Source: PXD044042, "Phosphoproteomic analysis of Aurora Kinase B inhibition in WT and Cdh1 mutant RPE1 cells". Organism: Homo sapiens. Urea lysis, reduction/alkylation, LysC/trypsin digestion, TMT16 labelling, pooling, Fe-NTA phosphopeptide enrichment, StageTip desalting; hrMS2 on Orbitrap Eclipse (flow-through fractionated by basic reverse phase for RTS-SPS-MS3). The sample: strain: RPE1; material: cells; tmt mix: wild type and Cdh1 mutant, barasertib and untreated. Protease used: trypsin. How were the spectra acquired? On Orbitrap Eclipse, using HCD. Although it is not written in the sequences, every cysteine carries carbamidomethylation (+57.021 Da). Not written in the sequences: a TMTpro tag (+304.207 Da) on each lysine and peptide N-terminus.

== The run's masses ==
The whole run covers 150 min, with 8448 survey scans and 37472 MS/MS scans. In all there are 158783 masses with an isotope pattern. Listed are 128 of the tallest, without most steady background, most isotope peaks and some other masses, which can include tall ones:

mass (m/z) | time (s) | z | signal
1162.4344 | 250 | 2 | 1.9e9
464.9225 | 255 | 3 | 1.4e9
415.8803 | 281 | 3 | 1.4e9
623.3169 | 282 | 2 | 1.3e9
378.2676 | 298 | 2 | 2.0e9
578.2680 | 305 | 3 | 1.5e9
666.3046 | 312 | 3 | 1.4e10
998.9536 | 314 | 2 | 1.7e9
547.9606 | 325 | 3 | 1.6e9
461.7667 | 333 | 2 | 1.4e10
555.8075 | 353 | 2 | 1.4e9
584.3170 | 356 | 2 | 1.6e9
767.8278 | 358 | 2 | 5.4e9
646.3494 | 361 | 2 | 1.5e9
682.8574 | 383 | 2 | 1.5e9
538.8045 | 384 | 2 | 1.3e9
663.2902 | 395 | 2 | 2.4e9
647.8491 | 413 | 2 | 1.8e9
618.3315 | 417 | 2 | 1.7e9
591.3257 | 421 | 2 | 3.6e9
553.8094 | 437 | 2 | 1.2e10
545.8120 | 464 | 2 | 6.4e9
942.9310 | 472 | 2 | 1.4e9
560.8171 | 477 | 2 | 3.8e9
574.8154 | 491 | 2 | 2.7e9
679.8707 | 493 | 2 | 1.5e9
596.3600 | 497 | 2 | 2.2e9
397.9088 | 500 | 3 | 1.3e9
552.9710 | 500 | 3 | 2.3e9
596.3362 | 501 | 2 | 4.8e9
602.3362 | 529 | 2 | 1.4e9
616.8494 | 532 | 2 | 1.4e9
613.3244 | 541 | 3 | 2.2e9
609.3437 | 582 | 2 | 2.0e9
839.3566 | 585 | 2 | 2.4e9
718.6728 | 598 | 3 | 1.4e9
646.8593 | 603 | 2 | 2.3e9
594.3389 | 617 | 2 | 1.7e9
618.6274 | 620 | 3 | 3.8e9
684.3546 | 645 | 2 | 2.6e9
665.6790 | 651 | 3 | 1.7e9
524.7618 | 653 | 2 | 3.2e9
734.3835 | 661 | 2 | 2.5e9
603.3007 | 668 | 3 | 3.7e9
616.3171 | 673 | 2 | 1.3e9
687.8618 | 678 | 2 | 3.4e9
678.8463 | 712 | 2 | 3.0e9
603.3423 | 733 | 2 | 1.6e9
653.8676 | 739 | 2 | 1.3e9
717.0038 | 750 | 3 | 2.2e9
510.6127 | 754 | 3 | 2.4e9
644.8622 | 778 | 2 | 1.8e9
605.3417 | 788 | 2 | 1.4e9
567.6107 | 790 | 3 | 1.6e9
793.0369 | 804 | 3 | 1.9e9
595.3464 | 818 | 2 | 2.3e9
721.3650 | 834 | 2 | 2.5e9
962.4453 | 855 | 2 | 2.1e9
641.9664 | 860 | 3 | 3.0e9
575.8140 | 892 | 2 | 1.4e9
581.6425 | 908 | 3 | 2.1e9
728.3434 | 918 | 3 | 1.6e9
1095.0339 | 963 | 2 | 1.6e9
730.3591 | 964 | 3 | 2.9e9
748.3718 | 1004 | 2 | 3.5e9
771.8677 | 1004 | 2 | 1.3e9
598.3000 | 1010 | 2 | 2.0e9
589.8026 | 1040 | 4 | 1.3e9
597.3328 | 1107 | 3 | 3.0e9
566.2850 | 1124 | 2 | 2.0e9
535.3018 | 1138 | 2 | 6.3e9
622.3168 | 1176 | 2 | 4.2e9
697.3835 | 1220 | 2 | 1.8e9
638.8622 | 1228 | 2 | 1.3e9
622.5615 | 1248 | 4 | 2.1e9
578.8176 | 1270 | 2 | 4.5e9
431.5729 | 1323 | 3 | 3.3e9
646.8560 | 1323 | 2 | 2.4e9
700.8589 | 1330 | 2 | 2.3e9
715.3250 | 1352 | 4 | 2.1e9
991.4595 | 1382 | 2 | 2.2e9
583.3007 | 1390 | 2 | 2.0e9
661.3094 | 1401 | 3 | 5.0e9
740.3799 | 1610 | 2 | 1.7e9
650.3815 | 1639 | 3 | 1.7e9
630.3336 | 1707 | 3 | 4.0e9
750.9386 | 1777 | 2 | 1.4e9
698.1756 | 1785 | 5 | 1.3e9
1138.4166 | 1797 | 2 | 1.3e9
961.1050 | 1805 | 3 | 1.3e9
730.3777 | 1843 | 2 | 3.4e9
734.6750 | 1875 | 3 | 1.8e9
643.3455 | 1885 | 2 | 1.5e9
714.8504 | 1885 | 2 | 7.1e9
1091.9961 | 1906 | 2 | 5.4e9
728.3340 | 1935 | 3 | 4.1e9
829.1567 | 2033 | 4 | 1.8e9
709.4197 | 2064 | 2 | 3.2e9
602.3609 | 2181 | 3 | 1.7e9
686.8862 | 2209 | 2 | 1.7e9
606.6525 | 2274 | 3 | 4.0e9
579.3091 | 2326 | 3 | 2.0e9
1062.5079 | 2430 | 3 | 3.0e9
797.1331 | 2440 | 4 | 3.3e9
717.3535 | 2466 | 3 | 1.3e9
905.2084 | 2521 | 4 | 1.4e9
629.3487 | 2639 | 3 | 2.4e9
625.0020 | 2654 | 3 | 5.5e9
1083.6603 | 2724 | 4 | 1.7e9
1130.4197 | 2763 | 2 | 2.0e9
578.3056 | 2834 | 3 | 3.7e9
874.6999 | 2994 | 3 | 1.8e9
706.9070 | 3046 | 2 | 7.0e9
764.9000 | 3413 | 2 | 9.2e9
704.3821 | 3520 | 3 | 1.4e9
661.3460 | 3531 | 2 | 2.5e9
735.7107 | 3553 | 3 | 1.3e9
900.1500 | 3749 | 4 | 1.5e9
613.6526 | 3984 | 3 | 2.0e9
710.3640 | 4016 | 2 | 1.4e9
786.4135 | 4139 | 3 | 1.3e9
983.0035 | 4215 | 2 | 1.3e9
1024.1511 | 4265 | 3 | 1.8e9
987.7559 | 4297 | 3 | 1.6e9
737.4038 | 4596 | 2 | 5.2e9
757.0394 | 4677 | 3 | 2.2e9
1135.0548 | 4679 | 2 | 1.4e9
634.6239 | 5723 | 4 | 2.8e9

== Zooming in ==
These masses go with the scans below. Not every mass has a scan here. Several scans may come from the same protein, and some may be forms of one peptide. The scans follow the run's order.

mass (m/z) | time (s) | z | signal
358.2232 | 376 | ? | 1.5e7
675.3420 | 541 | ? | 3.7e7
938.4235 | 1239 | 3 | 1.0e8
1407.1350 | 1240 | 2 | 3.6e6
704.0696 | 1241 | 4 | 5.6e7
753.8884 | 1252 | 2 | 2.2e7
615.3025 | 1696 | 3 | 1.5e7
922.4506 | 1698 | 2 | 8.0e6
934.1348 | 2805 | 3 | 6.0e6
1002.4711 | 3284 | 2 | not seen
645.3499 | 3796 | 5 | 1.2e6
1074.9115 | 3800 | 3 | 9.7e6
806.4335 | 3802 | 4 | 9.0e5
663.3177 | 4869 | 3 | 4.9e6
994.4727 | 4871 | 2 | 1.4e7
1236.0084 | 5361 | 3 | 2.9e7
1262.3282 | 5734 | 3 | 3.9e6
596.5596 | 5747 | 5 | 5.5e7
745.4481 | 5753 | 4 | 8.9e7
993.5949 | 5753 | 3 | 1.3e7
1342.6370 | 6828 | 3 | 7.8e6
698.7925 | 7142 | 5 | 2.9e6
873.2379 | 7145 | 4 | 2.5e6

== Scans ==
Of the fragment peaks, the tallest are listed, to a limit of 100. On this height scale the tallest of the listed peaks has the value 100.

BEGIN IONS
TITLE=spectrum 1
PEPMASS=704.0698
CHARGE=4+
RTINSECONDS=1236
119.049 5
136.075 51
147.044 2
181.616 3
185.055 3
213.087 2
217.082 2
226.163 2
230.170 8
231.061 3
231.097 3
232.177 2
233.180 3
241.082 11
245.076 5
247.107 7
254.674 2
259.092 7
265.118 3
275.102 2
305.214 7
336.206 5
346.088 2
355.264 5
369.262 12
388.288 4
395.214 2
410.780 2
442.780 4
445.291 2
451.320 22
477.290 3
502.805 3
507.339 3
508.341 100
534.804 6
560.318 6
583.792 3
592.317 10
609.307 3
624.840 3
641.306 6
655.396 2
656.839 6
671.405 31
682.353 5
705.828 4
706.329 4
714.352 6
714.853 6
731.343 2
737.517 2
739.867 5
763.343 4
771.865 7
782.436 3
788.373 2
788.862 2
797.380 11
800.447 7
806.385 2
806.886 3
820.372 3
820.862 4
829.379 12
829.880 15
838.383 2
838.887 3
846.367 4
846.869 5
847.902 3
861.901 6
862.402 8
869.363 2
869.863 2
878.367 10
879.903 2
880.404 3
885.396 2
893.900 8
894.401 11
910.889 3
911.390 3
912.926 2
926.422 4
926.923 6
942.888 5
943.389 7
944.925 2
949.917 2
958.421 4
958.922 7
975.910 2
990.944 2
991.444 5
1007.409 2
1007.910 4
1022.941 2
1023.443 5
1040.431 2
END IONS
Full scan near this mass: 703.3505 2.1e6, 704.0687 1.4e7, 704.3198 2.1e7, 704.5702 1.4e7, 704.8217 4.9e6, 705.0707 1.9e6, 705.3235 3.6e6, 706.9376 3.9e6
Call: KM(+15.99)S(+79.97)DDEDDDEEEYGK 99%
Source protein: Transcription elongation factor SPT6 (SUPT6H, Q7KZ85)
Ion assignments: 451.320 is y1; 226.163 is y1++; 508.341 is y2; 254.674 is y2++; 671.405 is y3; 336.206 is y3++; 800.447 is y4; 737.517 is b1; 369.262 is b1++; 442.780 is b2++; 583.792 is b4++; 641.306 is b5++; 705.828 is b6++; 763.343 is b7++; 878.367 is b9++; 942.888 is b10++; 1007.409 is b11++; 782.436 is y4-H2O; 477.290 is b3-H3PO4++; 534.804 is b4-H3PO4++; 592.317 is b5-H3PO4++; 656.839 is b6-H3PO4++; 714.352 is b7-H3PO4++; 771.865 is b8-H3PO4++; 829.379 is b9-H3PO4++; 869.363 is b9-H2O++; 893.900 is b10-H3PO4++; 958.421 is b11-H3PO4++; 1022.941 is b12-H3PO4++; 217.082 is DE-CO internal; 231.061 is DD internal; 231.097 is EE-CO internal; 241.082 is EE-H2O internal; 245.076 is DE internal; 259.092 is EE internal; 346.088 is DDD internal; 136.075 is imm Y; 305.214 is intact tag; 706.329 is b6++ isotope; 714.853 is b7-H3PO4++ isotope; 829.880 is b9-H3PO4++ isotope; 869.863 is b9-H2O++ isotope; 894.401 is b10-H3PO4++ isotope; 943.389 is b10++ isotope; 958.922 is b11-H3PO4++ isotope; 1007.910 is b11++ isotope

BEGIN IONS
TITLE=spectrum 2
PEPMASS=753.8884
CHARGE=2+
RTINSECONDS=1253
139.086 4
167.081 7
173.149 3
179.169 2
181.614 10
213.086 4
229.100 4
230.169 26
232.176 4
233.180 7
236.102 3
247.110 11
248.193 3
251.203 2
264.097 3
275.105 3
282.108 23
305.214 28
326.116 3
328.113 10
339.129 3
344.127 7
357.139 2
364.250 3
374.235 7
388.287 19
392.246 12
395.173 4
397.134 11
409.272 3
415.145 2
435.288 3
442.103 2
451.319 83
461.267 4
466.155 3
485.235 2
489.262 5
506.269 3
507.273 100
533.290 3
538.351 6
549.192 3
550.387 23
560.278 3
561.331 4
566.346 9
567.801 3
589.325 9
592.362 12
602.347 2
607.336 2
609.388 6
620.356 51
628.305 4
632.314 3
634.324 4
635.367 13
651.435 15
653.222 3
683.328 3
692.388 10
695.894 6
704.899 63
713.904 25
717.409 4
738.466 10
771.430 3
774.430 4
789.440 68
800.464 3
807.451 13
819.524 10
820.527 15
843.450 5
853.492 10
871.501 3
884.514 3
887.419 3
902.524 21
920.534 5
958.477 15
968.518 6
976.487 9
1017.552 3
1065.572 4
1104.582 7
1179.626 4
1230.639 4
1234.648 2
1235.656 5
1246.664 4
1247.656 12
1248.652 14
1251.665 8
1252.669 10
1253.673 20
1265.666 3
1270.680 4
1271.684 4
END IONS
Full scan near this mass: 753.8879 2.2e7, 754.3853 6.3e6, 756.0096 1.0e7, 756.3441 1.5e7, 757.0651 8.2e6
Call: SDLPGS(+79.97)DK 99%
Source protein: Na(+)/H(+) exchange regulatory cofactor NHE-RF2 (NHERF2, Q15599)
Ion assignments: 451.319 is y1; 566.346 is y2; 887.419 is y5; 392.246 is b1; 507.273 is b2; 620.356 is b3; 717.409 is b4; 774.430 is b5; 635.367 is y3-H3PO4; 692.388 is y4-H3PO4; 789.440 is y5-H3PO4; 902.524 is y6-H3PO4; 1017.552 is y7-H3PO4; 489.262 is b2-H2O; 602.347 is b3-H2O; 843.450 is b6-H3PO4; 958.477 is b7-H3PO4; 364.250 is a1; 592.362 is a3; 704.899 is p-H3PO4++; 305.214 is intact tag

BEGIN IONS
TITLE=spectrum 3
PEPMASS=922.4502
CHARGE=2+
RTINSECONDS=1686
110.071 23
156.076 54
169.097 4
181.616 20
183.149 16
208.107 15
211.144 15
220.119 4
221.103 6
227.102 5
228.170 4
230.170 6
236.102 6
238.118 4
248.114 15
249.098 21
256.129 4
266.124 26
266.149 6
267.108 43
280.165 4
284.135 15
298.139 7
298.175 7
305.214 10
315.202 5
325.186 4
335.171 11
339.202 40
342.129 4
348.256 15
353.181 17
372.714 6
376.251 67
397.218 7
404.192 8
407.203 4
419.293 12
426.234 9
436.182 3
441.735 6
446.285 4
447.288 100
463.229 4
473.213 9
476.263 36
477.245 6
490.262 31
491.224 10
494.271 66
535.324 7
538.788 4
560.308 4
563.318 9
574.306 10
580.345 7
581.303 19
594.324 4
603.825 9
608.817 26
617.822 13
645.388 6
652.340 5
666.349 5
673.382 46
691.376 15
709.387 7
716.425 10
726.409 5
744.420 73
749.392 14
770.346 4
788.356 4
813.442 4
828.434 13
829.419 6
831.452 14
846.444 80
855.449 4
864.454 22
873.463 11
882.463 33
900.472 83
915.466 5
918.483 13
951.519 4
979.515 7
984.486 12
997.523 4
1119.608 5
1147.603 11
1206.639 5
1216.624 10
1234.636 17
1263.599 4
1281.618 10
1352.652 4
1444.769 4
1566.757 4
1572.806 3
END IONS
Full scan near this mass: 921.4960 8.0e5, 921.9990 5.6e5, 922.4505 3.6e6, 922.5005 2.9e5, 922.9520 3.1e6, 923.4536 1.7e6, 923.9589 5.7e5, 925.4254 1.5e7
Call: AAPEASS(+79.97)PPASPLQH 99%
Source protein: Protein Niban 2 (NIBAN2, Q96TA1)
Ion assignments: 156.076 is y1; 284.135 is y2; 397.218 is y3; 494.271 is y4; 581.303 is y5; 652.340 is y6; 749.392 is y7; 846.444 is y8; 376.251 is b1; 447.288 is b2; 673.382 is b4; 744.420 is b5; 831.452 is b6; 1263.599 is b10; 266.124 is y2-H2O; 267.108 is y2-NH3; 476.263 is y4-H2O; 477.245 is y4-NH3; 828.434 is y8-H2O; 829.419 is y8-NH3; 915.466 is y9-H3PO4; 726.409 is b5-H2O; 813.442 is b6-H2O; 900.472 is b7-H3PO4; 997.523 is b8-H3PO4; 348.256 is a1; 419.293 is a2; 645.388 is a4; 716.425 is a5; 873.463 is p-H3PO4++; 169.097 is AP internal; 183.149 is PL-CO internal; 211.144 is PL internal; 227.102 is PE internal; 238.118 is PAS-H2O internal; 256.129 is PAS internal; 266.149 is PPA internal; 280.165 is SPL-H2O internal; 298.139 is APE internal; 298.175 is SPL internal; 339.202 is PLQ internal; 353.181 is PPAS internal; 426.234 is SPLQ internal; 563.318 is PPASPL internal; 594.324 is PASPLQ internal; 110.071 is imm H; 305.214 is intact tag

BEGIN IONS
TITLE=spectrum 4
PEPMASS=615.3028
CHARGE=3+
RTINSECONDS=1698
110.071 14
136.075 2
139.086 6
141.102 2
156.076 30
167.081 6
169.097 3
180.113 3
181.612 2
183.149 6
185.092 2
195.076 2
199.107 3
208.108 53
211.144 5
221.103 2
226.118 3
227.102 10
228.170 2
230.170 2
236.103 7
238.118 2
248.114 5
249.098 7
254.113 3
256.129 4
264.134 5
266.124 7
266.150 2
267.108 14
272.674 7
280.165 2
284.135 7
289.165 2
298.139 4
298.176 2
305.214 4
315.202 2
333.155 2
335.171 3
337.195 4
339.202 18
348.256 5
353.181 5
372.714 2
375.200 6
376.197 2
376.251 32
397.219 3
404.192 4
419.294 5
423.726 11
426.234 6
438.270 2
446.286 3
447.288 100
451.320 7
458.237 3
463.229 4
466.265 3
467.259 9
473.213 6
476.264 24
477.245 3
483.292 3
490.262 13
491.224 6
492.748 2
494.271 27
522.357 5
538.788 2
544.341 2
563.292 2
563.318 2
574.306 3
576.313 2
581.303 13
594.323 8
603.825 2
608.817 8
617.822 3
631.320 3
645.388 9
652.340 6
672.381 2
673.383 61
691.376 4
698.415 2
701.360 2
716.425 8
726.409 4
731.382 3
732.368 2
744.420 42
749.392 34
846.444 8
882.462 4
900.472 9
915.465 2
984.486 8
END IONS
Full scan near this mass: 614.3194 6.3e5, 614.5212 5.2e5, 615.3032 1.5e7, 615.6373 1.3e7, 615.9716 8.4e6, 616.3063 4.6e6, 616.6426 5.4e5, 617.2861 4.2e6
Same neutral mass as scan 3, in a different charge state and at about the same time. Shared peaks include scan 3's y1, y2, y3, y4, y5, y6, y7 and y8.
Call: AAPEASS(+79.97)PPASPLQH 98%
Source protein: Protein Niban 2 (NIBAN2, Q96TA1)
Ion assignments: 156.076 is y1; 284.135 is y2; 397.219 is y3; 494.271 is y4; 581.303 is y5; 652.340 is y6; 749.392 is y7; 375.200 is y7++; 846.444 is y8; 423.726 is y8++; 376.251 is b1; 447.288 is b2; 544.341 is b3; 673.383 is b4; 744.420 is b5; 266.124 is y2-H2O; 267.108 is y2-NH3; 476.264 is y4-H2O; 477.245 is y4-NH3; 563.292 is y5-H2O; 731.382 is y7-H2O; 732.368 is y7-NH3; 915.465 is y9-H3PO4; 458.237 is y9-H3PO4++; 726.409 is b5-H2O; 900.472 is b7-H3PO4; 348.256 is a1; 419.294 is a2; 645.388 is a4; 716.425 is a5; 141.102 is AP-CO internal; 167.081 is SP-H2O internal; 169.097 is AP internal; 183.149 is PL-CO internal; 185.092 is SP internal; 199.107 is PE-CO internal; 211.144 is PL internal; 227.102 is PE internal; 238.118 is PAS-H2O internal; 256.129 is PAS internal; 266.150 is PPA internal; 280.165 is SPL-H2O internal; 298.139 is APE internal; 298.176 is SPL internal; 339.202 is PLQ internal; 353.181 is PPAS internal; 426.234 is SPLQ internal; 466.265 is PASPL internal; 563.318 is PPASPL internal; 594.323 is PASPLQ internal; 110.071 is imm H; 305.214 is intact tag

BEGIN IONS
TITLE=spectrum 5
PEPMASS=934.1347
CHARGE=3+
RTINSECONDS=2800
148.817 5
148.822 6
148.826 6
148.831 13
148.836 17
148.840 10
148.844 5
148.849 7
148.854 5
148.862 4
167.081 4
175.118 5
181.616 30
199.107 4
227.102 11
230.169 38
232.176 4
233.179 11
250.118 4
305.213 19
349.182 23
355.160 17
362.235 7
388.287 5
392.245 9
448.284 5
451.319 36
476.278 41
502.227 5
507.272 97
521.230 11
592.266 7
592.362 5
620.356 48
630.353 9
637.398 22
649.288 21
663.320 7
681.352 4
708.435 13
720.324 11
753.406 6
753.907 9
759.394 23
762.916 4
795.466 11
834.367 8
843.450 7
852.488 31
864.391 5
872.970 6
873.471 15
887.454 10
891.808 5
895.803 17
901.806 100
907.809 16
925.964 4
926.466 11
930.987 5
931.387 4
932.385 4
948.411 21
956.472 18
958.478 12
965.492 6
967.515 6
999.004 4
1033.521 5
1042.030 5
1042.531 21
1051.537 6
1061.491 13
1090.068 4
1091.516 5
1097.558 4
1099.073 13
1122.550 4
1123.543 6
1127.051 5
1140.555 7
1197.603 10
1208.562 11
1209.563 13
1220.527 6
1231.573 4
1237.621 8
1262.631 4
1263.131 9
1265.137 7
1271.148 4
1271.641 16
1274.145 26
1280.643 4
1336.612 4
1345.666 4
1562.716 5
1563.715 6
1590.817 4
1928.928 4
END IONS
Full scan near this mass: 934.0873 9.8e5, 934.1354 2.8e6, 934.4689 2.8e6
Relative to scan 2, the neutral mass is about 1293.62 Da heavier. Recurring here: that scan's b1, b2, b3 and y1.
Call: SDLPGS(+79.97)DKDTEDGSAWK 99%
Source protein: Na(+)/H(+) exchange regulatory cofactor NHE-RF2 (NHERF2, Q15599)
Ion assignments: 451.319 is y1; 637.398 is y2; 708.435 is y3; 795.466 is y4; 852.488 is y5; 967.515 is y6; 1197.603 is y8; 872.970 is y10++; 392.245 is b1; 507.272 is b2; 620.356 is b3; 1042.030 is y14-H3PO4++; 843.450 is b6-H3PO4; 958.478 is b7-H3PO4; 753.406 is b9-H3PO4++; 925.964 is b12-H3PO4++; 592.362 is a3; 305.213 is intact tag; 753.907 is b9-H3PO4++ isotope

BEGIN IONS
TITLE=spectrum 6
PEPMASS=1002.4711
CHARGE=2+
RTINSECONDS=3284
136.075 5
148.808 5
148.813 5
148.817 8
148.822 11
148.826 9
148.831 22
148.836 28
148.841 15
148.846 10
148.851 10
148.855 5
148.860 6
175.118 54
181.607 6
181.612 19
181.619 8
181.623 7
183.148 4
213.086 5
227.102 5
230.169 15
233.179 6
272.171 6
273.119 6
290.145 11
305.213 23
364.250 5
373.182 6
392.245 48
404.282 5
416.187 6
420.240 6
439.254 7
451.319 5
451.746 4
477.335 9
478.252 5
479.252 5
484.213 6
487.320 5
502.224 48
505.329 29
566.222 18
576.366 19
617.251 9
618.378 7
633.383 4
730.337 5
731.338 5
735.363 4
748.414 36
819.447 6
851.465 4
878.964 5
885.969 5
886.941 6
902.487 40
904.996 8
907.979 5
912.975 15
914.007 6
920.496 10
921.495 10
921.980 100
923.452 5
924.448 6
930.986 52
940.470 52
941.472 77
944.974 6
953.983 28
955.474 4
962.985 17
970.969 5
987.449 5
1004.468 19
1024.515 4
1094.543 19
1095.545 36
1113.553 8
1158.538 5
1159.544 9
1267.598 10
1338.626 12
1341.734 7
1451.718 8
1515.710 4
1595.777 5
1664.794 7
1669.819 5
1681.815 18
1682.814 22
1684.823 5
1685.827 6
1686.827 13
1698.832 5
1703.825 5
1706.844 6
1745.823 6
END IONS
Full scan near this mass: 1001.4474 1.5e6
Call: SIAGDAT(+79.97)PLLDEM(+15.99)DR 99%
Source protein: Transcription elongation factor SPT6 (SUPT6H, Q7KZ85)
Ion assignments: 175.118 is y1; 290.145 is y2; 566.222 is y4; 1004.468 is y8; 392.245 is b1; 505.329 is b2; 576.366 is b3; 633.383 is b4; 748.414 is b5; 819.447 is b6; 273.119 is y2-NH3; 373.182 is y3-CH4SO; 502.224 is y4-CH4SO; 617.251 is y5-CH4SO; 730.337 is y6-CH4SO; 940.470 is y8-CH4SO; 987.449 is y8-NH3; 1158.538 is y10-H3PO4; 487.320 is b2-H2O; 902.487 is b7-H3PO4; 364.250 is a1; 477.335 is a2; 439.254 is PLLD internal; 305.213 is intact tag

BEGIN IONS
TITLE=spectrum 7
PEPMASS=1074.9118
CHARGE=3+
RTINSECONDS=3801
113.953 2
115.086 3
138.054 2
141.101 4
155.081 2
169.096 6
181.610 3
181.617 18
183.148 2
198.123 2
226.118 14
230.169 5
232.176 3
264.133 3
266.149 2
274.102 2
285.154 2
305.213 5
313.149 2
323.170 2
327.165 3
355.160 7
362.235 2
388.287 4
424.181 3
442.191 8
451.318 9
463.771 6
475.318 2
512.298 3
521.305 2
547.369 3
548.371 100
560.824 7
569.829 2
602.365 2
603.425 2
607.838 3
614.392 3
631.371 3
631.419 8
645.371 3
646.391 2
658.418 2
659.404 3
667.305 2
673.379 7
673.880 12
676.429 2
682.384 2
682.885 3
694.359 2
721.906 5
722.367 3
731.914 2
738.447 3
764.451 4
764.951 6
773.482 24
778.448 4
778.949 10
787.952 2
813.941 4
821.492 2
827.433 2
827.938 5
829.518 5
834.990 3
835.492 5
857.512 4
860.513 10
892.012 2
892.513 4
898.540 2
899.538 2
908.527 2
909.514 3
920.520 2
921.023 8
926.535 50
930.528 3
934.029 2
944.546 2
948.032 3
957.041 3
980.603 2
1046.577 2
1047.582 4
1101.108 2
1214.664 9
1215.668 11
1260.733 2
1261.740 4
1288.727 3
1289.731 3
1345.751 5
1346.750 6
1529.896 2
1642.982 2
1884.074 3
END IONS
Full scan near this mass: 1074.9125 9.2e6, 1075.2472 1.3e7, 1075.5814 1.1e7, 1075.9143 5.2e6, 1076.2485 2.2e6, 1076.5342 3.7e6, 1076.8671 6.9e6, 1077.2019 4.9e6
Call: GLRPES(+79.97)PPPAGPLLNGAPAGESPQPK 99%
Source protein: Protein Niban 2 (NIBAN2, Q96TA1)
Ion assignments: 451.318 is y1; 548.371 is y2; 676.429 is y3; 773.482 is y4; 860.513 is y5; 1046.577 is y7; 1214.664 is y9; 607.838 is y9++; 362.235 is b1; 475.318 is b2; 631.419 is b3; 857.512 is b5; 722.367 is b11++; 827.433 is b13++; 658.418 is y3-H2O; 659.404 is y3-NH3; 614.392 is b3-NH3; 926.535 is b6-H3PO4; 463.771 is b6-H3PO4++; 512.298 is b7-H3PO4++; 560.824 is b8-H3PO4++; 1288.727 is b10-H3PO4; 1345.751 is b11-H3PO4; 673.379 is b11-H3PO4++; 721.906 is b12-H3PO4++; 778.448 is b13-H3PO4++; 834.990 is b14-H3PO4++; 892.012 is b15-H3PO4++; 920.520 is b16-H3PO4++; 603.425 is a3; 829.518 is a5; 141.101 is PA-CO internal; 155.081 is GP internal; 169.096 is PA internal; 198.123 is PQ-CO internal; 226.118 is PQ internal; 266.149 is PPA internal; 274.102 is GES internal; 285.154 is LNG internal; 313.149 is SPQ internal; 323.170 is PQP internal; 355.160 is PAGE internal; 442.191 is ESPQ internal; 305.213 is intact tag; 835.492 is b14-H3PO4++ isotope; 1215.668 is y9 isotope; 1289.731 is b10-H3PO4 isotope; 1346.750 is b11-H3PO4 isotope

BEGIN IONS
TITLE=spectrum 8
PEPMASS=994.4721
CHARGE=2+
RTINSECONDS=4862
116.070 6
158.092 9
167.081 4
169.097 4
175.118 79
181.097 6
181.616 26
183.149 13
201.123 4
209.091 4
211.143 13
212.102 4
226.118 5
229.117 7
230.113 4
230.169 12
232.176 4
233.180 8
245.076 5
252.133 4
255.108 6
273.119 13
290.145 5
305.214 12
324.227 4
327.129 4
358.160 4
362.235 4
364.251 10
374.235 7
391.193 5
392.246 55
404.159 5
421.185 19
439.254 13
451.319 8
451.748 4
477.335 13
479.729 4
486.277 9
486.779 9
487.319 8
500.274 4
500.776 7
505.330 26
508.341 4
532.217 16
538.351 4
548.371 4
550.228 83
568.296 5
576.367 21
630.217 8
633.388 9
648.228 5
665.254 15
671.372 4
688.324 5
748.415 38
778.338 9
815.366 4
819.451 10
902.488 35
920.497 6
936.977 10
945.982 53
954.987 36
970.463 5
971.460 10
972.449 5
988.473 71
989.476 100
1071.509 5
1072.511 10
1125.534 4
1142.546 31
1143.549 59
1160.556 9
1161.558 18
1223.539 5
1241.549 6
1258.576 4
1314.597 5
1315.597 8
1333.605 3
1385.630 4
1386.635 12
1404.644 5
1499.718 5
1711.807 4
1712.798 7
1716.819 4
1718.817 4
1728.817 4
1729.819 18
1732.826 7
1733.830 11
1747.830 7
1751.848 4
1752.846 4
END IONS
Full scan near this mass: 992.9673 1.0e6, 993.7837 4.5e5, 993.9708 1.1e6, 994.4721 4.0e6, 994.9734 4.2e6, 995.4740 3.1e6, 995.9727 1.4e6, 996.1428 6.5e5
Compared with scan 6, the neutral mass is about 16.00 Da lighter. The peaks in common include that scan's b1, b2, b3, b4, b5, b6, y1 and y2. Shifted by that mass: scan 6's y4 to 550.228, y8 to 988.473.
Call: SIAGDAT(+79.97)PLLDEMDR 99%
Source protein: Transcription elongation factor SPT6 (SUPT6H, Q7KZ85)
Ion assignments: 175.118 is y1; 290.145 is y2; 421.185 is y3; 550.228 is y4; 665.254 is y5; 778.338 is y6; 988.473 is y8; 392.246 is b1; 505.330 is b2; 576.367 is b3; 633.388 is b4; 748.415 is b5; 819.451 is b6; 158.092 is y1-NH3; 273.119 is y2-NH3; 404.159 is y3-NH3; 532.217 is y4-H2O; 648.228 is y5-NH3; 970.463 is y8-H2O; 1071.509 is y9-H3PO4; 1142.546 is y10-H3PO4; 1314.597 is y12-H3PO4; 1385.630 is y13-H3PO4; 487.319 is b2-H2O; 902.488 is b7-H3PO4; 364.251 is a1; 477.335 is a2; 548.371 is a3; 183.149 is PL-CO internal; 201.123 is LD-CO internal; 211.143 is PL internal; 229.117 is LD internal; 245.076 is DE internal; 324.227 is PLL internal; 358.160 is LDE internal; 439.254 is PLLD internal; 568.296 is PLLDE internal; 305.214 is intact tag; 1315.597 is y12-H3PO4 isotope

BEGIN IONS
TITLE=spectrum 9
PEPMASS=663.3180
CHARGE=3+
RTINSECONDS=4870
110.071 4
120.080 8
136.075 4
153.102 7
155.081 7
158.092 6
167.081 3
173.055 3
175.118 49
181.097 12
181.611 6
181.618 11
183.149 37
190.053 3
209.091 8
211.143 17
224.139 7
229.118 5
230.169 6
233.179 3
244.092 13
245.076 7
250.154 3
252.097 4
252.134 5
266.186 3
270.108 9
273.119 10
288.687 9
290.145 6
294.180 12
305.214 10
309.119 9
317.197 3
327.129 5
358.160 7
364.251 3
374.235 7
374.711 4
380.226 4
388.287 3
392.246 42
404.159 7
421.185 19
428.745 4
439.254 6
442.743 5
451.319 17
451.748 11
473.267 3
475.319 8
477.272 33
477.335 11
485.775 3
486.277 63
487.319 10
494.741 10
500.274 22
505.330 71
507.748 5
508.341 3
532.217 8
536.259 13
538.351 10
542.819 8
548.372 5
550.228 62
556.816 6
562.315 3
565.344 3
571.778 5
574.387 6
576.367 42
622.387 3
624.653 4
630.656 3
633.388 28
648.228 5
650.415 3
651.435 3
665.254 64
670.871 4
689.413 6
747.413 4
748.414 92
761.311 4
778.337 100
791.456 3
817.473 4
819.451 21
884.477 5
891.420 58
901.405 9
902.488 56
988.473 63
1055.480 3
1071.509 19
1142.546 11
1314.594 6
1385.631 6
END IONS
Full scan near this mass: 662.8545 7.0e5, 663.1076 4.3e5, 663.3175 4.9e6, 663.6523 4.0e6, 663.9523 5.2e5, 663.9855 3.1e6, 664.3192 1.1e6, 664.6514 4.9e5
Same neutral mass as scan 8, at another charge and at about the same time. The peaks in common include that scan's b6, y1, y2, y3, y4, y5, y6 and y8.
Call: SIAGDAT(+79.97)PLLDEMDR 99%
Source protein: Transcription elongation factor SPT6 (SUPT6H, Q7KZ85)
Ion assignments: 175.118 is y1; 290.145 is y2; 421.185 is y3; 550.228 is y4; 665.254 is y5; 778.337 is y6; 891.420 is y7; 988.473 is y8; 494.741 is y8++; 392.246 is b1; 505.330 is b2; 576.367 is b3; 633.388 is b4; 748.414 is b5; 819.451 is b6; 158.092 is y1-NH3; 273.119 is y2-NH3; 404.159 is y3-NH3; 532.217 is y4-H2O; 648.228 is y5-NH3; 761.311 is y6-NH3; 1071.509 is y9-H3PO4; 536.259 is y9-H3PO4++; 1142.546 is y10-H3PO4; 571.778 is y10-H3PO4++; 1314.594 is y12-H3PO4; 1385.631 is y13-H3PO4; 487.319 is b2-H2O; 902.488 is b7-H3PO4; 364.251 is a1; 477.335 is a2; 548.372 is a3; 791.456 is a6; 630.656 is p-H3PO4+++; 173.055 is GD internal; 183.149 is PL-CO internal; 211.143 is PL internal; 229.118 is LD internal; 244.092 is AGD internal; 245.076 is DE internal; 358.160 is LDE internal; 439.254 is PLLD internal; 305.214 is intact tag

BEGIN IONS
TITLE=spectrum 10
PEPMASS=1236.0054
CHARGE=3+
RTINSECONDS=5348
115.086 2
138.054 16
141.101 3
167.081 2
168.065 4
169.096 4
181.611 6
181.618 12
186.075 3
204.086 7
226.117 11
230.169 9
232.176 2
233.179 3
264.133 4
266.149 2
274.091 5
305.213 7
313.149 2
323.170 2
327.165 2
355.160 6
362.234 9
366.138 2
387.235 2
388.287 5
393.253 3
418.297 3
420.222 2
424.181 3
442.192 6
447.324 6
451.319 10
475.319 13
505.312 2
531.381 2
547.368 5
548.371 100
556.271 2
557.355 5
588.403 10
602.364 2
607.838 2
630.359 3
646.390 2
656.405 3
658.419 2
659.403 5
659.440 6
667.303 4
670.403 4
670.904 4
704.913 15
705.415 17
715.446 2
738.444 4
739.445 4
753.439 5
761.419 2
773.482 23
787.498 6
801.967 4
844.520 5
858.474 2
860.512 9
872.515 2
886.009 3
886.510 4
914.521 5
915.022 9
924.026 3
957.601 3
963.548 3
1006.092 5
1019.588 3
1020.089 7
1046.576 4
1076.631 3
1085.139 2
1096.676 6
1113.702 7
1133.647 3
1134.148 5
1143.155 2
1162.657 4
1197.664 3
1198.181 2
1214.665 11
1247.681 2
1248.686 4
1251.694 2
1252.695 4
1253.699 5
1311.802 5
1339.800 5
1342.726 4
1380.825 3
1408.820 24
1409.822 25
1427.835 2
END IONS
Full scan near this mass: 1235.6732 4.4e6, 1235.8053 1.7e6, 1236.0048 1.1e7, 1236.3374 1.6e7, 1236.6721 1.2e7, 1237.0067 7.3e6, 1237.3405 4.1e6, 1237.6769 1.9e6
Call: GLLAQGLRPES(+79.97)PPPAGPLLNGAPAGESPQPK isolated at M+1 99%
Source protein: Protein Niban 2 (NIBAN2, Q96TA1)
Ion assignments: 451.319 is y1; 548.371 is y2; 773.482 is y4; 860.512 is y5; 1046.576 is y7; 1214.665 is y9; 607.838 is y9++; 1342.726 is y11; 362.234 is b1; 475.319 is b2; 588.403 is b3; 659.440 is b4; 787.498 is b5; 844.520 is b6; 957.601 is b7; 1113.702 is b8; 557.355 is b8++; 1339.800 is b10; 670.403 is b10++; 658.419 is y3-H2O; 659.403 is y3-NH3; 1096.676 is b8-NH3; 1408.820 is b11-H3PO4; 704.913 is b11-H3PO4++; 753.439 is b12-H3PO4++; 801.967 is b13-H3PO4++; 886.009 is b15-H3PO4++; 914.521 is b16-H3PO4++; 1019.588 is b18-H3PO4++; 447.324 is a2; 1311.802 is a10; 141.101 is PA-CO internal; 169.096 is PA internal; 226.117 is PQ internal; 266.149 is PPA internal; 313.149 is SPQ internal; 323.170 is PQP internal; 355.160 is PAGE internal; 420.222 is PPPAG internal; 442.192 is ESPQ internal; 305.213 is intact tag; 670.904 is b10++ isotope; 705.415 is b11-H3PO4++ isotope; 886.510 is b15-H3PO4++ isotope; 915.022 is b16-H3PO4++ isotope; 1020.089 is b18-H3PO4++ isotope; 1409.822 is b11-H3PO4 isotope

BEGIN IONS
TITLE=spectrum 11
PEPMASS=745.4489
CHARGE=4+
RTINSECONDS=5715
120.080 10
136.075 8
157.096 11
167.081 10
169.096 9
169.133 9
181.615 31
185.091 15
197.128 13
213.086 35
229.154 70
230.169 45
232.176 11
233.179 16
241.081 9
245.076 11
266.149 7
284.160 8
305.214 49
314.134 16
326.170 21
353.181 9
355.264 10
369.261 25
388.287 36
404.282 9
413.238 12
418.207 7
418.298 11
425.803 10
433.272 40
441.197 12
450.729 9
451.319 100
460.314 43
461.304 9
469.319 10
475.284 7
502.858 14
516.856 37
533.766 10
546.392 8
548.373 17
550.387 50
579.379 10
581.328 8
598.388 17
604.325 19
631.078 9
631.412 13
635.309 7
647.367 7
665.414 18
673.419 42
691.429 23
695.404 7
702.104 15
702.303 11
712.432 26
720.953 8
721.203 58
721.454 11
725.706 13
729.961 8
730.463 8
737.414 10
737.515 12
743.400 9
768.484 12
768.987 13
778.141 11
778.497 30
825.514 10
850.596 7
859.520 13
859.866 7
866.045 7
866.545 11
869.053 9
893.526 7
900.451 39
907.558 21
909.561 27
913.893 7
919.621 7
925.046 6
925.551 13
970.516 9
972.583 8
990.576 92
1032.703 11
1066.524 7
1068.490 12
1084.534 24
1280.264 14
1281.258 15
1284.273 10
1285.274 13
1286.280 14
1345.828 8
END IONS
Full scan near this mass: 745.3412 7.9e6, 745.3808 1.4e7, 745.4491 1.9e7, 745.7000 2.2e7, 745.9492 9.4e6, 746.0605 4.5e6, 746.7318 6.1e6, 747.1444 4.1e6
Call: KLS(+79.97)LPTDLKPDLDVK 99%
Source protein: Syntaxin-binding protein 5 (STXBP5, Q5T5C0)
Ion assignments: 451.319 is y1; 550.387 is y2; 665.414 is y3; 778.497 is y4; 893.526 is y5; 990.576 is y6; 768.484 is y8++; 925.046 is y11++; 737.515 is b1; 369.261 is b1++; 850.596 is b2; 425.803 is b2++; 919.621 is b3-H3PO4; 460.314 is b3-H3PO4++; 1032.703 is b4-H3PO4; 516.856 is b4-H3PO4++; 1345.828 is b7-H3PO4; 673.419 is b7-H3PO4++; 729.961 is b8-H3PO4++; 720.953 is p-H3PO4++++; 314.134 is PTD internal; 326.170 is PDL internal; 441.197 is PDLD internal; 859.520 is PTDLK internal; 305.214 is intact tag; 730.463 is b8-H3PO4++ isotope; 768.987 is y8++ isotope; 925.551 is y11++ isotope

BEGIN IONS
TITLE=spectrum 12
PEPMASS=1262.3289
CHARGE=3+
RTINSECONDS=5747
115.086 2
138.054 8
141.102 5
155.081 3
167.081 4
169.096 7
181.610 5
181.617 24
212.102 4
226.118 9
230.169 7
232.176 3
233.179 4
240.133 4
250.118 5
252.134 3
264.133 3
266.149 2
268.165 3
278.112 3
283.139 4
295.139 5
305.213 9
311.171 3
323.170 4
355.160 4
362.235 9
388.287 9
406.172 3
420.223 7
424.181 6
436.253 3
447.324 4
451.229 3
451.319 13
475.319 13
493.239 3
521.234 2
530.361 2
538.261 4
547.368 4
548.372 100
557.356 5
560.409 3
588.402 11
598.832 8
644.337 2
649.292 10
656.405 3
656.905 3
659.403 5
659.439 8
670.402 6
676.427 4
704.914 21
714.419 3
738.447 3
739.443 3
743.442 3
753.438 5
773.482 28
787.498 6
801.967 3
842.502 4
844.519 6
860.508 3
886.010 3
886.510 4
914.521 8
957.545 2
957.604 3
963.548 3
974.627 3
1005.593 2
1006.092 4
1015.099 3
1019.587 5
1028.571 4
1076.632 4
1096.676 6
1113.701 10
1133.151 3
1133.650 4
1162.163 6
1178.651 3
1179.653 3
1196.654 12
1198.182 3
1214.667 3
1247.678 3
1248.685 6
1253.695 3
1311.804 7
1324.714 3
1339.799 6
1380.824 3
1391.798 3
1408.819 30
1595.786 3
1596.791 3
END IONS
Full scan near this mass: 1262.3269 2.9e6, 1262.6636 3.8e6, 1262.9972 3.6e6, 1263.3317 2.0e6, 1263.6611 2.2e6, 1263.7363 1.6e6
Compared with scan 7, the neutral mass is about 562.25 Da heavier. Recurring here: scan 7's b1, b2, y1, y2, y3 and y4.
Call: GLLAQGLRPES(+79.97)PPPAGPLLNGAPAGES(+79.97)PQPK 99%
Source protein: Protein Niban 2 (NIBAN2, Q96TA1)
Ion assignments: 451.319 is y1; 548.372 is y2; 676.427 is y3; 773.482 is y4; 362.235 is b1; 475.319 is b2; 588.402 is b3; 659.439 is b4; 787.498 is b5; 844.519 is b6; 957.604 is b7; 1113.701 is b8; 557.356 is b8++; 1339.799 is b10; 670.402 is b10++; 530.361 is y2-H2O; 659.403 is y3-NH3; 842.502 is y5-H3PO4; 1028.571 is y7-H3PO4; 1196.654 is y9-H3PO4; 598.832 is y9-H3PO4++; 1324.714 is y11-H3PO4; 1096.676 is b8-NH3; 1408.819 is b11-H3PO4; 704.914 is b11-H3PO4++; 753.438 is b12-H3PO4++; 801.967 is b13-H3PO4++; 886.010 is b15-H3PO4++; 914.521 is b16-H3PO4++; 1019.587 is b18-H3PO4++; 1133.151 is b20-H3PO4++; 447.324 is a2; 560.409 is a3; 1311.804 is a10; 141.102 is PA-CO internal; 155.081 is GP internal; 169.096 is PA internal; 226.118 is PQ internal; 240.133 is APA internal; 266.149 is PPA internal; 268.165 is GPL internal; 323.170 is PQP internal; 355.160 is PAGE internal; 420.223 is PPPAG internal; 436.253 is PAGPL internal; 305.213 is intact tag; 886.510 is b15-H3PO4++ isotope; 1133.650 is b20-H3PO4++ isotope

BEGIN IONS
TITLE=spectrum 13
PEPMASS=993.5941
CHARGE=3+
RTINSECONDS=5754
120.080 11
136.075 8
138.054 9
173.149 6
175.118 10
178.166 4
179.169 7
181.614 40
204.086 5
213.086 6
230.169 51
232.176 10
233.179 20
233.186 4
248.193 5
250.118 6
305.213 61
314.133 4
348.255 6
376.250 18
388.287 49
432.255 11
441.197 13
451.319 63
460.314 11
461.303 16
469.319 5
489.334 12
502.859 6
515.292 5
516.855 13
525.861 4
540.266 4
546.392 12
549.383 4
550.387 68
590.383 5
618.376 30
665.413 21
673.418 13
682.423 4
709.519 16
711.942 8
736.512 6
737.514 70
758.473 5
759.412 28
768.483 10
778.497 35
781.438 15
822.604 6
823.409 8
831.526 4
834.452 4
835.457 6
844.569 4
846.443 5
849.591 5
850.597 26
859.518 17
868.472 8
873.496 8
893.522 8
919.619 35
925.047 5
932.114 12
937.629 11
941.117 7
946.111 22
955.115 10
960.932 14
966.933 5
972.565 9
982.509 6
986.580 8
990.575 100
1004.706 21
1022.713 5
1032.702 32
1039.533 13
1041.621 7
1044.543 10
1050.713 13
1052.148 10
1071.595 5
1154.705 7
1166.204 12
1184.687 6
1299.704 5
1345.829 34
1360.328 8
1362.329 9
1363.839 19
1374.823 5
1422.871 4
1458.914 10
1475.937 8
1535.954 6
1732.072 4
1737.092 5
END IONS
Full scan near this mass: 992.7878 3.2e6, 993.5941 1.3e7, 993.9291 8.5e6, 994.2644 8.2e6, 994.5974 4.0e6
Same neutral mass as scan 11, in a different charge state. A modification may sit on another residue here, which would move the fragments between the two sites. The peaks in common include that scan's b2, y1, y2, y3, y4, y5, y6 and y8++.
Call: KLSLPT(+79.97)DLKPDLDVK 80% or KLS(+79.97)LPTDLKPDLDVK 20%
Same sequence; the site is what is uncertain.
Source protein: Syntaxin-binding protein 5 (STXBP5, Q5T5C0)
Ion assignments, taking the likeliest candidate: 451.319 is y1; 550.387 is y2; 665.413 is y3; 778.497 is y4; 893.522 is y5; 990.575 is y6; 1422.871 is y7; 711.942 is y7++; 1535.954 is y8; 768.483 is y8++; 737.514 is b1; 850.597 is b2; 937.629 is b3; 469.319 is b3++; 1050.713 is b4; 525.861 is b4++; 972.565 is y6-H2O; 919.619 is b3-H2O; 460.314 is b3-H2O++; 1032.702 is b4-H2O; 516.855 is b4-H2O++; 1345.829 is b7-H3PO4; 673.418 is b7-H3PO4++; 1458.914 is b8-H3PO4; 946.111 is b9-H3PO4++; 986.580 is b9-NH3++; 1052.148 is b11-H3PO4++; 1166.204 is b13-H3PO4++; 709.519 is a1; 822.604 is a2; 1022.713 is a4; 960.932 is p-H3PO4+++; 213.086 is PD internal; 441.197 is PDLD internal; 540.266 is PDLDV internal; 546.392 is LK internal; 758.473 is DLKP internal; 305.213 is intact tag

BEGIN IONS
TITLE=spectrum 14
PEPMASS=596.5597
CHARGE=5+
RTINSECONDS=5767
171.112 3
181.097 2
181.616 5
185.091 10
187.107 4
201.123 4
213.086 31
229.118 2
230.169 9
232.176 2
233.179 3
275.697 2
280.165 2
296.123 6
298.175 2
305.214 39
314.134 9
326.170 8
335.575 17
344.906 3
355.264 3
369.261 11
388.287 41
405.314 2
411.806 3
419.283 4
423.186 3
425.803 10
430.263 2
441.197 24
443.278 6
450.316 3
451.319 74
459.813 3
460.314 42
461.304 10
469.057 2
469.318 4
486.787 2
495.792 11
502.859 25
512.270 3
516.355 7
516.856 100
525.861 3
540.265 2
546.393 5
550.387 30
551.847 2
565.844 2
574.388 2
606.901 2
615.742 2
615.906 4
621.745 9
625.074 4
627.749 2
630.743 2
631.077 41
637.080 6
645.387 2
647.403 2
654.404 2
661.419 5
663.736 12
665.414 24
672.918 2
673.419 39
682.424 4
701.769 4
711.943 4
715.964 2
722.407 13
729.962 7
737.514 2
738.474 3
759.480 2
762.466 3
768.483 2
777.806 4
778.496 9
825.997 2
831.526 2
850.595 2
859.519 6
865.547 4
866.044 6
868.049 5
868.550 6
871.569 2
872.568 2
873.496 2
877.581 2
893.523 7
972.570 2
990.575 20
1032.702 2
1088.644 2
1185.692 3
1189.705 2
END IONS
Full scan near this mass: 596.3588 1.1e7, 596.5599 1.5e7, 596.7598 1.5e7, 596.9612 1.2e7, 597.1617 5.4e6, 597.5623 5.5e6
Same neutral mass as scan 11, in a different charge state. The peaks in common include that scan's b2++, y1, y2, y3, y4, y5, y6 and y8++.
Call: KLS(+79.97)LPTDLKPDLDVK 99%
Source protein: Syntaxin-binding protein 5 (STXBP5, Q5T5C0)
Ion assignments: 451.319 is y1; 550.387 is y2; 275.697 is y2++; 665.414 is y3; 778.496 is y4; 893.523 is y5; 990.575 is y6; 495.792 is y6++; 711.943 is y7++; 768.483 is y8++; 825.997 is y9++; 737.514 is b1; 369.261 is b1++; 850.595 is b2; 425.803 is b2++; 565.844 is b4++; 722.407 is b7++; 663.736 is b9+++; 647.403 is y3-H2O; 972.570 is y6-H2O; 486.787 is y6-H2O++; 759.480 is y8-H2O++; 460.314 is b3-H3PO4++; 1032.702 is b4-H3PO4; 516.856 is b4-H3PO4++; 615.906 is b6-H3PO4++; 673.419 is b7-H3PO4++; 729.962 is b8-H3PO4++; 185.091 is PD-CO internal; 201.123 is DL-CO internal; 213.086 is PD internal; 229.118 is DL internal; 296.123 is PTD-H2O internal; 314.134 is PTD internal; 326.170 is PDL internal; 441.197 is PDLD internal; 540.265 is PDLDV internal; 546.393 is LK internal; 645.387 is KPD internal; 661.419 is DLK internal; 762.466 is TDLK internal; 859.519 is PTDLK internal; 305.214 is intact tag

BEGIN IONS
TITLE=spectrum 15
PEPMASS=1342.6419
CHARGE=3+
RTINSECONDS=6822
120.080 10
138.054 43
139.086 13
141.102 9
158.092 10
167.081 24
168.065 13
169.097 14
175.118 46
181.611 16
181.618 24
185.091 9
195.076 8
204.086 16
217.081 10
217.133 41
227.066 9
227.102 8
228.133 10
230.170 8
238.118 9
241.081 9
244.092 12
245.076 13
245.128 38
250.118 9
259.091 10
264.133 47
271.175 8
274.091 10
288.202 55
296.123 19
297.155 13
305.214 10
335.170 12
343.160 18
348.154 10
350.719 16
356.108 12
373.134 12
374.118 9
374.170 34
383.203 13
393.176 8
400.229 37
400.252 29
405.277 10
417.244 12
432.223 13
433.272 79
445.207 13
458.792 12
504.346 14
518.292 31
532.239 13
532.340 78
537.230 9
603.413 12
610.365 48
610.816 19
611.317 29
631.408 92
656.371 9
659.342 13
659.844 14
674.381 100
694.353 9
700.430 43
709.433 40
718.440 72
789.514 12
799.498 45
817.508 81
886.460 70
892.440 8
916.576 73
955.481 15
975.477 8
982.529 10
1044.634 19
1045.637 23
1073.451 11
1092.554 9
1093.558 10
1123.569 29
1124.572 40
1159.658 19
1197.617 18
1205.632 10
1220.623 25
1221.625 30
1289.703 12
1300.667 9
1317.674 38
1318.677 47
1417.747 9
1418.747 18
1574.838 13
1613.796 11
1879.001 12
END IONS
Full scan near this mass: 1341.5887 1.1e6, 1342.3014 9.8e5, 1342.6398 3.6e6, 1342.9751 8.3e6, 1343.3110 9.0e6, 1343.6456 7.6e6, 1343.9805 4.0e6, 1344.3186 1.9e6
Call: QVVSVVQDEEVGLPFEASPES(+79.97)PPPAS(+79.97)PDGVTEIR 70% or QVVSVVQDEEVGLPFEAS(+79.97)PESPPPAS(+79.97)PDGVTEIR 30%
Same sequence; the site is what is uncertain.
Source protein: Protein Niban 2 (NIBAN2, Q96TA1)
Ion assignments, taking the likeliest candidate: 175.118 is y1; 288.202 is y2; 417.244 is y3; 518.292 is y4; 674.381 is y6; 886.460 is y8; 433.272 is b1; 532.340 is b2; 631.408 is b3; 718.440 is b4; 817.508 is b5; 916.576 is b6; 1044.634 is b7; 1159.658 is b8; 1417.747 is b10; 158.092 is y1-NH3; 271.175 is y2-NH3; 656.371 is y6-H2O; 955.481 is y9-H3PO4; 1123.569 is y11-H3PO4; 1220.623 is y12-H3PO4; 610.816 is y12-H3PO4++; 1317.674 is y13-H3PO4; 659.342 is y13-H3PO4++; 700.430 is b4-H2O; 799.498 is b5-H2O; 405.277 is a1; 504.346 is a2; 603.413 is a3; 789.514 is a5; 141.102 is PA-CO internal; 167.081 is SP-H2O internal; 169.097 is PA internal; 185.091 is SP internal; 217.081 is DE-CO internal; 217.133 is PF-CO internal; 227.066 is DE-H2O internal; 227.102 is PE internal; 228.133 is VQ internal; 241.081 is EE-H2O internal; 244.092 is QD internal; 245.076 is DE internal; 245.128 is PF internal; 259.091 is EE internal; 343.160 is VQD internal; 348.154 is FEA internal; 356.108 is DEE-H2O internal; 373.134 is QDE internal; 374.118 is DEE internal; 374.170 is PFE internal; 445.207 is PFEA internal; 532.239 is PFEAS internal; 120.080 is imm F; 305.214 is intact tag; 659.844 is y13-H3PO4++ isotope; 1045.637 is b7 isotope; 1221.625 is y12-H3PO4 isotope; 1318.677 is y13-H3PO4 isotope

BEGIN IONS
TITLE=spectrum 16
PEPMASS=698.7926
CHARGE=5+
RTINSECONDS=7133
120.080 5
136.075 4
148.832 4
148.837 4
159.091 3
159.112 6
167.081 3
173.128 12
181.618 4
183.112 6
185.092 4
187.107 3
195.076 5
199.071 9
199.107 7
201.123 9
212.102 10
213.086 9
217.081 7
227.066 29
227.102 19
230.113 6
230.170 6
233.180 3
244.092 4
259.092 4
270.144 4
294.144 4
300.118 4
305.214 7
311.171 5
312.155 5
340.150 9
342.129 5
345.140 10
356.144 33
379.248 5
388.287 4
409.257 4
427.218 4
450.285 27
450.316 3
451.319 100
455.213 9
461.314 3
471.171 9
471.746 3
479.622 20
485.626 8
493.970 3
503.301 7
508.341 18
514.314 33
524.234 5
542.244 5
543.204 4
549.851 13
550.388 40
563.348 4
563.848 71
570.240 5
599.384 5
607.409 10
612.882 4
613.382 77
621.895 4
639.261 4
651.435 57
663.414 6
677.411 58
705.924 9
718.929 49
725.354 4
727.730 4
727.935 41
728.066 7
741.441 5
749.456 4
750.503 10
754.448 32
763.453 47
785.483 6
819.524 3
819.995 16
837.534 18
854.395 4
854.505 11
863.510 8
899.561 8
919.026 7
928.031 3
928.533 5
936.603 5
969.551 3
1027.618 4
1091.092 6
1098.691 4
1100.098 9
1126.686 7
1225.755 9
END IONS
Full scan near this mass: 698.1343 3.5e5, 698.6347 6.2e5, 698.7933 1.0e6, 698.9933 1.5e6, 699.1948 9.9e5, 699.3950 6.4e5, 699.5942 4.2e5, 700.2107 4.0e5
Call: RPLIDQVVQTALSETQDPEEVSVTVK 99%
Source protein: Clathrin heavy chain 1 (CLTC, Q00610)
Ion assignments: 451.319 is y1; 550.388 is y2; 651.435 is y3; 750.503 is y4; 837.534 is y5; 936.603 is y6; 461.314 is b1; 899.561 is b5; 450.285 is b5++; 1027.618 is b6; 514.314 is b6++; 1126.686 is b7; 563.848 is b7++; 1225.755 is b8; 613.382 is b8++; 677.411 is b9++; 727.935 is b10++; 763.453 is b11++; 819.995 is b12++; 863.510 is b13++; 928.031 is b14++; 1100.098 is b17++; 819.524 is y5-H2O; 718.929 is b10-H2O++; 754.448 is b11-H2O++; 854.505 is b13-H2O++; 919.026 is b14-H2O++; 969.551 is b15-H2O++; 1091.092 is b17-H2O++; 1098.691 is a7; 159.112 is VS-CO internal; 173.128 is LS-CO internal; 183.112 is LS-H2O internal; 185.092 is DP-CO internal; 187.107 is VS internal; 199.071 is SE-H2O internal; 199.107 is PE-CO internal; 201.123 is LS internal; 212.102 is QT-H2O internal; 213.086 is DP internal; 217.081 is SE internal; 227.102 is PE internal; 230.113 is QT internal; 244.092 is DQ internal; 259.092 is EE internal; 342.129 is DPE internal; 345.140 is TQD internal; 356.144 is PEE internal; 455.213 is PEEV internal; 471.171 is DPEE internal; 542.244 is PEEVS internal; 305.214 is intact tag; 928.533 is b14++ isotope

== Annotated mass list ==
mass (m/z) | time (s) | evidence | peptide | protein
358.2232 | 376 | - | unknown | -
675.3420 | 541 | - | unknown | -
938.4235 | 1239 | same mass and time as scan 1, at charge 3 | KM(+15.99)S(+79.97)DDEDDDEEEYGK | SUPT6H
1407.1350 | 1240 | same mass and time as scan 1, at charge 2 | KM(+15.99)S(+79.97)DDEDDDEEEYGK | SUPT6H
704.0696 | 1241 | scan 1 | KM(+15.99)S(+79.97)DDEDDDEEEYGK | SUPT6H
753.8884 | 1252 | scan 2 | SDLPGS(+79.97)DK | NHERF2
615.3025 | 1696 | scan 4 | AAPEASS(+79.97)PPASPLQH | NIBAN2
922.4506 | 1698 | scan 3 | AAPEASS(+79.97)PPASPLQH | NIBAN2
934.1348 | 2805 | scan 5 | SDLPGS(+79.97)DKDTEDGSAWK | NHERF2
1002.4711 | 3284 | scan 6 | SIAGDAT(+79.97)PLLDEM(+15.99)DR | SUPT6H
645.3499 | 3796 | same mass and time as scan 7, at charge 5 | GLRPES(+79.97)PPPAGPLLNGAPAGESPQPK | NIBAN2
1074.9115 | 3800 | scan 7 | GLRPES(+79.97)PPPAGPLLNGAPAGESPQPK | NIBAN2
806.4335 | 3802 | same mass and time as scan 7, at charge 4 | GLRPES(+79.97)PPPAGPLLNGAPAGESPQPK | NIBAN2
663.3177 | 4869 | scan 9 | SIAGDAT(+79.97)PLLDEMDR | SUPT6H
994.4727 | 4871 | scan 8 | SIAGDAT(+79.97)PLLDEMDR | SUPT6H
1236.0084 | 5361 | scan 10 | GLLAQGLRPES(+79.97)PPPAGPLLNGAPAGESPQPK isolated at M+1 | NIBAN2
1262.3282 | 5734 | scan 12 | GLLAQGLRPES(+79.97)PPPAGPLLNGAPAGES(+79.97)PQPK | NIBAN2
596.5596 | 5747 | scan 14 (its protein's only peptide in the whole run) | KLS(+79.97)LPTDLKPDLDVK | STXBP5 (rests on one peptide)
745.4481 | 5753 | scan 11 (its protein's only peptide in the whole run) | KLS(+79.97)LPTDLKPDLDVK | STXBP5 (rests on one peptide)
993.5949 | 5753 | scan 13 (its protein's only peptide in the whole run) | KLSLPT(+79.97)DLKPDLDVK (site uncertain) | STXBP5 (rests on one peptide)
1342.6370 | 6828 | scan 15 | QVVSVVQDEEVGLPFEASPES(+79.97)PPPAS(+79.97)PDGVTEIR (site uncertain) | NIBAN2
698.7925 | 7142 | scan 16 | RPLIDQVVQTALSETQDPEEVSVTVK | CLTC
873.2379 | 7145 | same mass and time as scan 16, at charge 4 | RPLIDQVVQTALSETQDPEEVSVTVK | CLTC

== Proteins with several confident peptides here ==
- Scans 1, 6, 8 and 9: 2 peptides of Transcription elongation factor SPT6 (SUPT6H, Q7KZ85). These scans cover residues 123-137 and 1712-1726 of its 1726 residues.
- Scans 2 and 5: 2 peptides of Na(+)/H(+) exchange regulatory cofactor NHE-RF2 (NHERF2, Q15599). These scans cover residues 275-291 of its 337 residues.
- Scans 3, 4, 7, 10, 12 and 15: 4 peptides of Protein Niban 2 (NIBAN2, Q96TA1). These scans cover residues 621-700 of its 746 residues.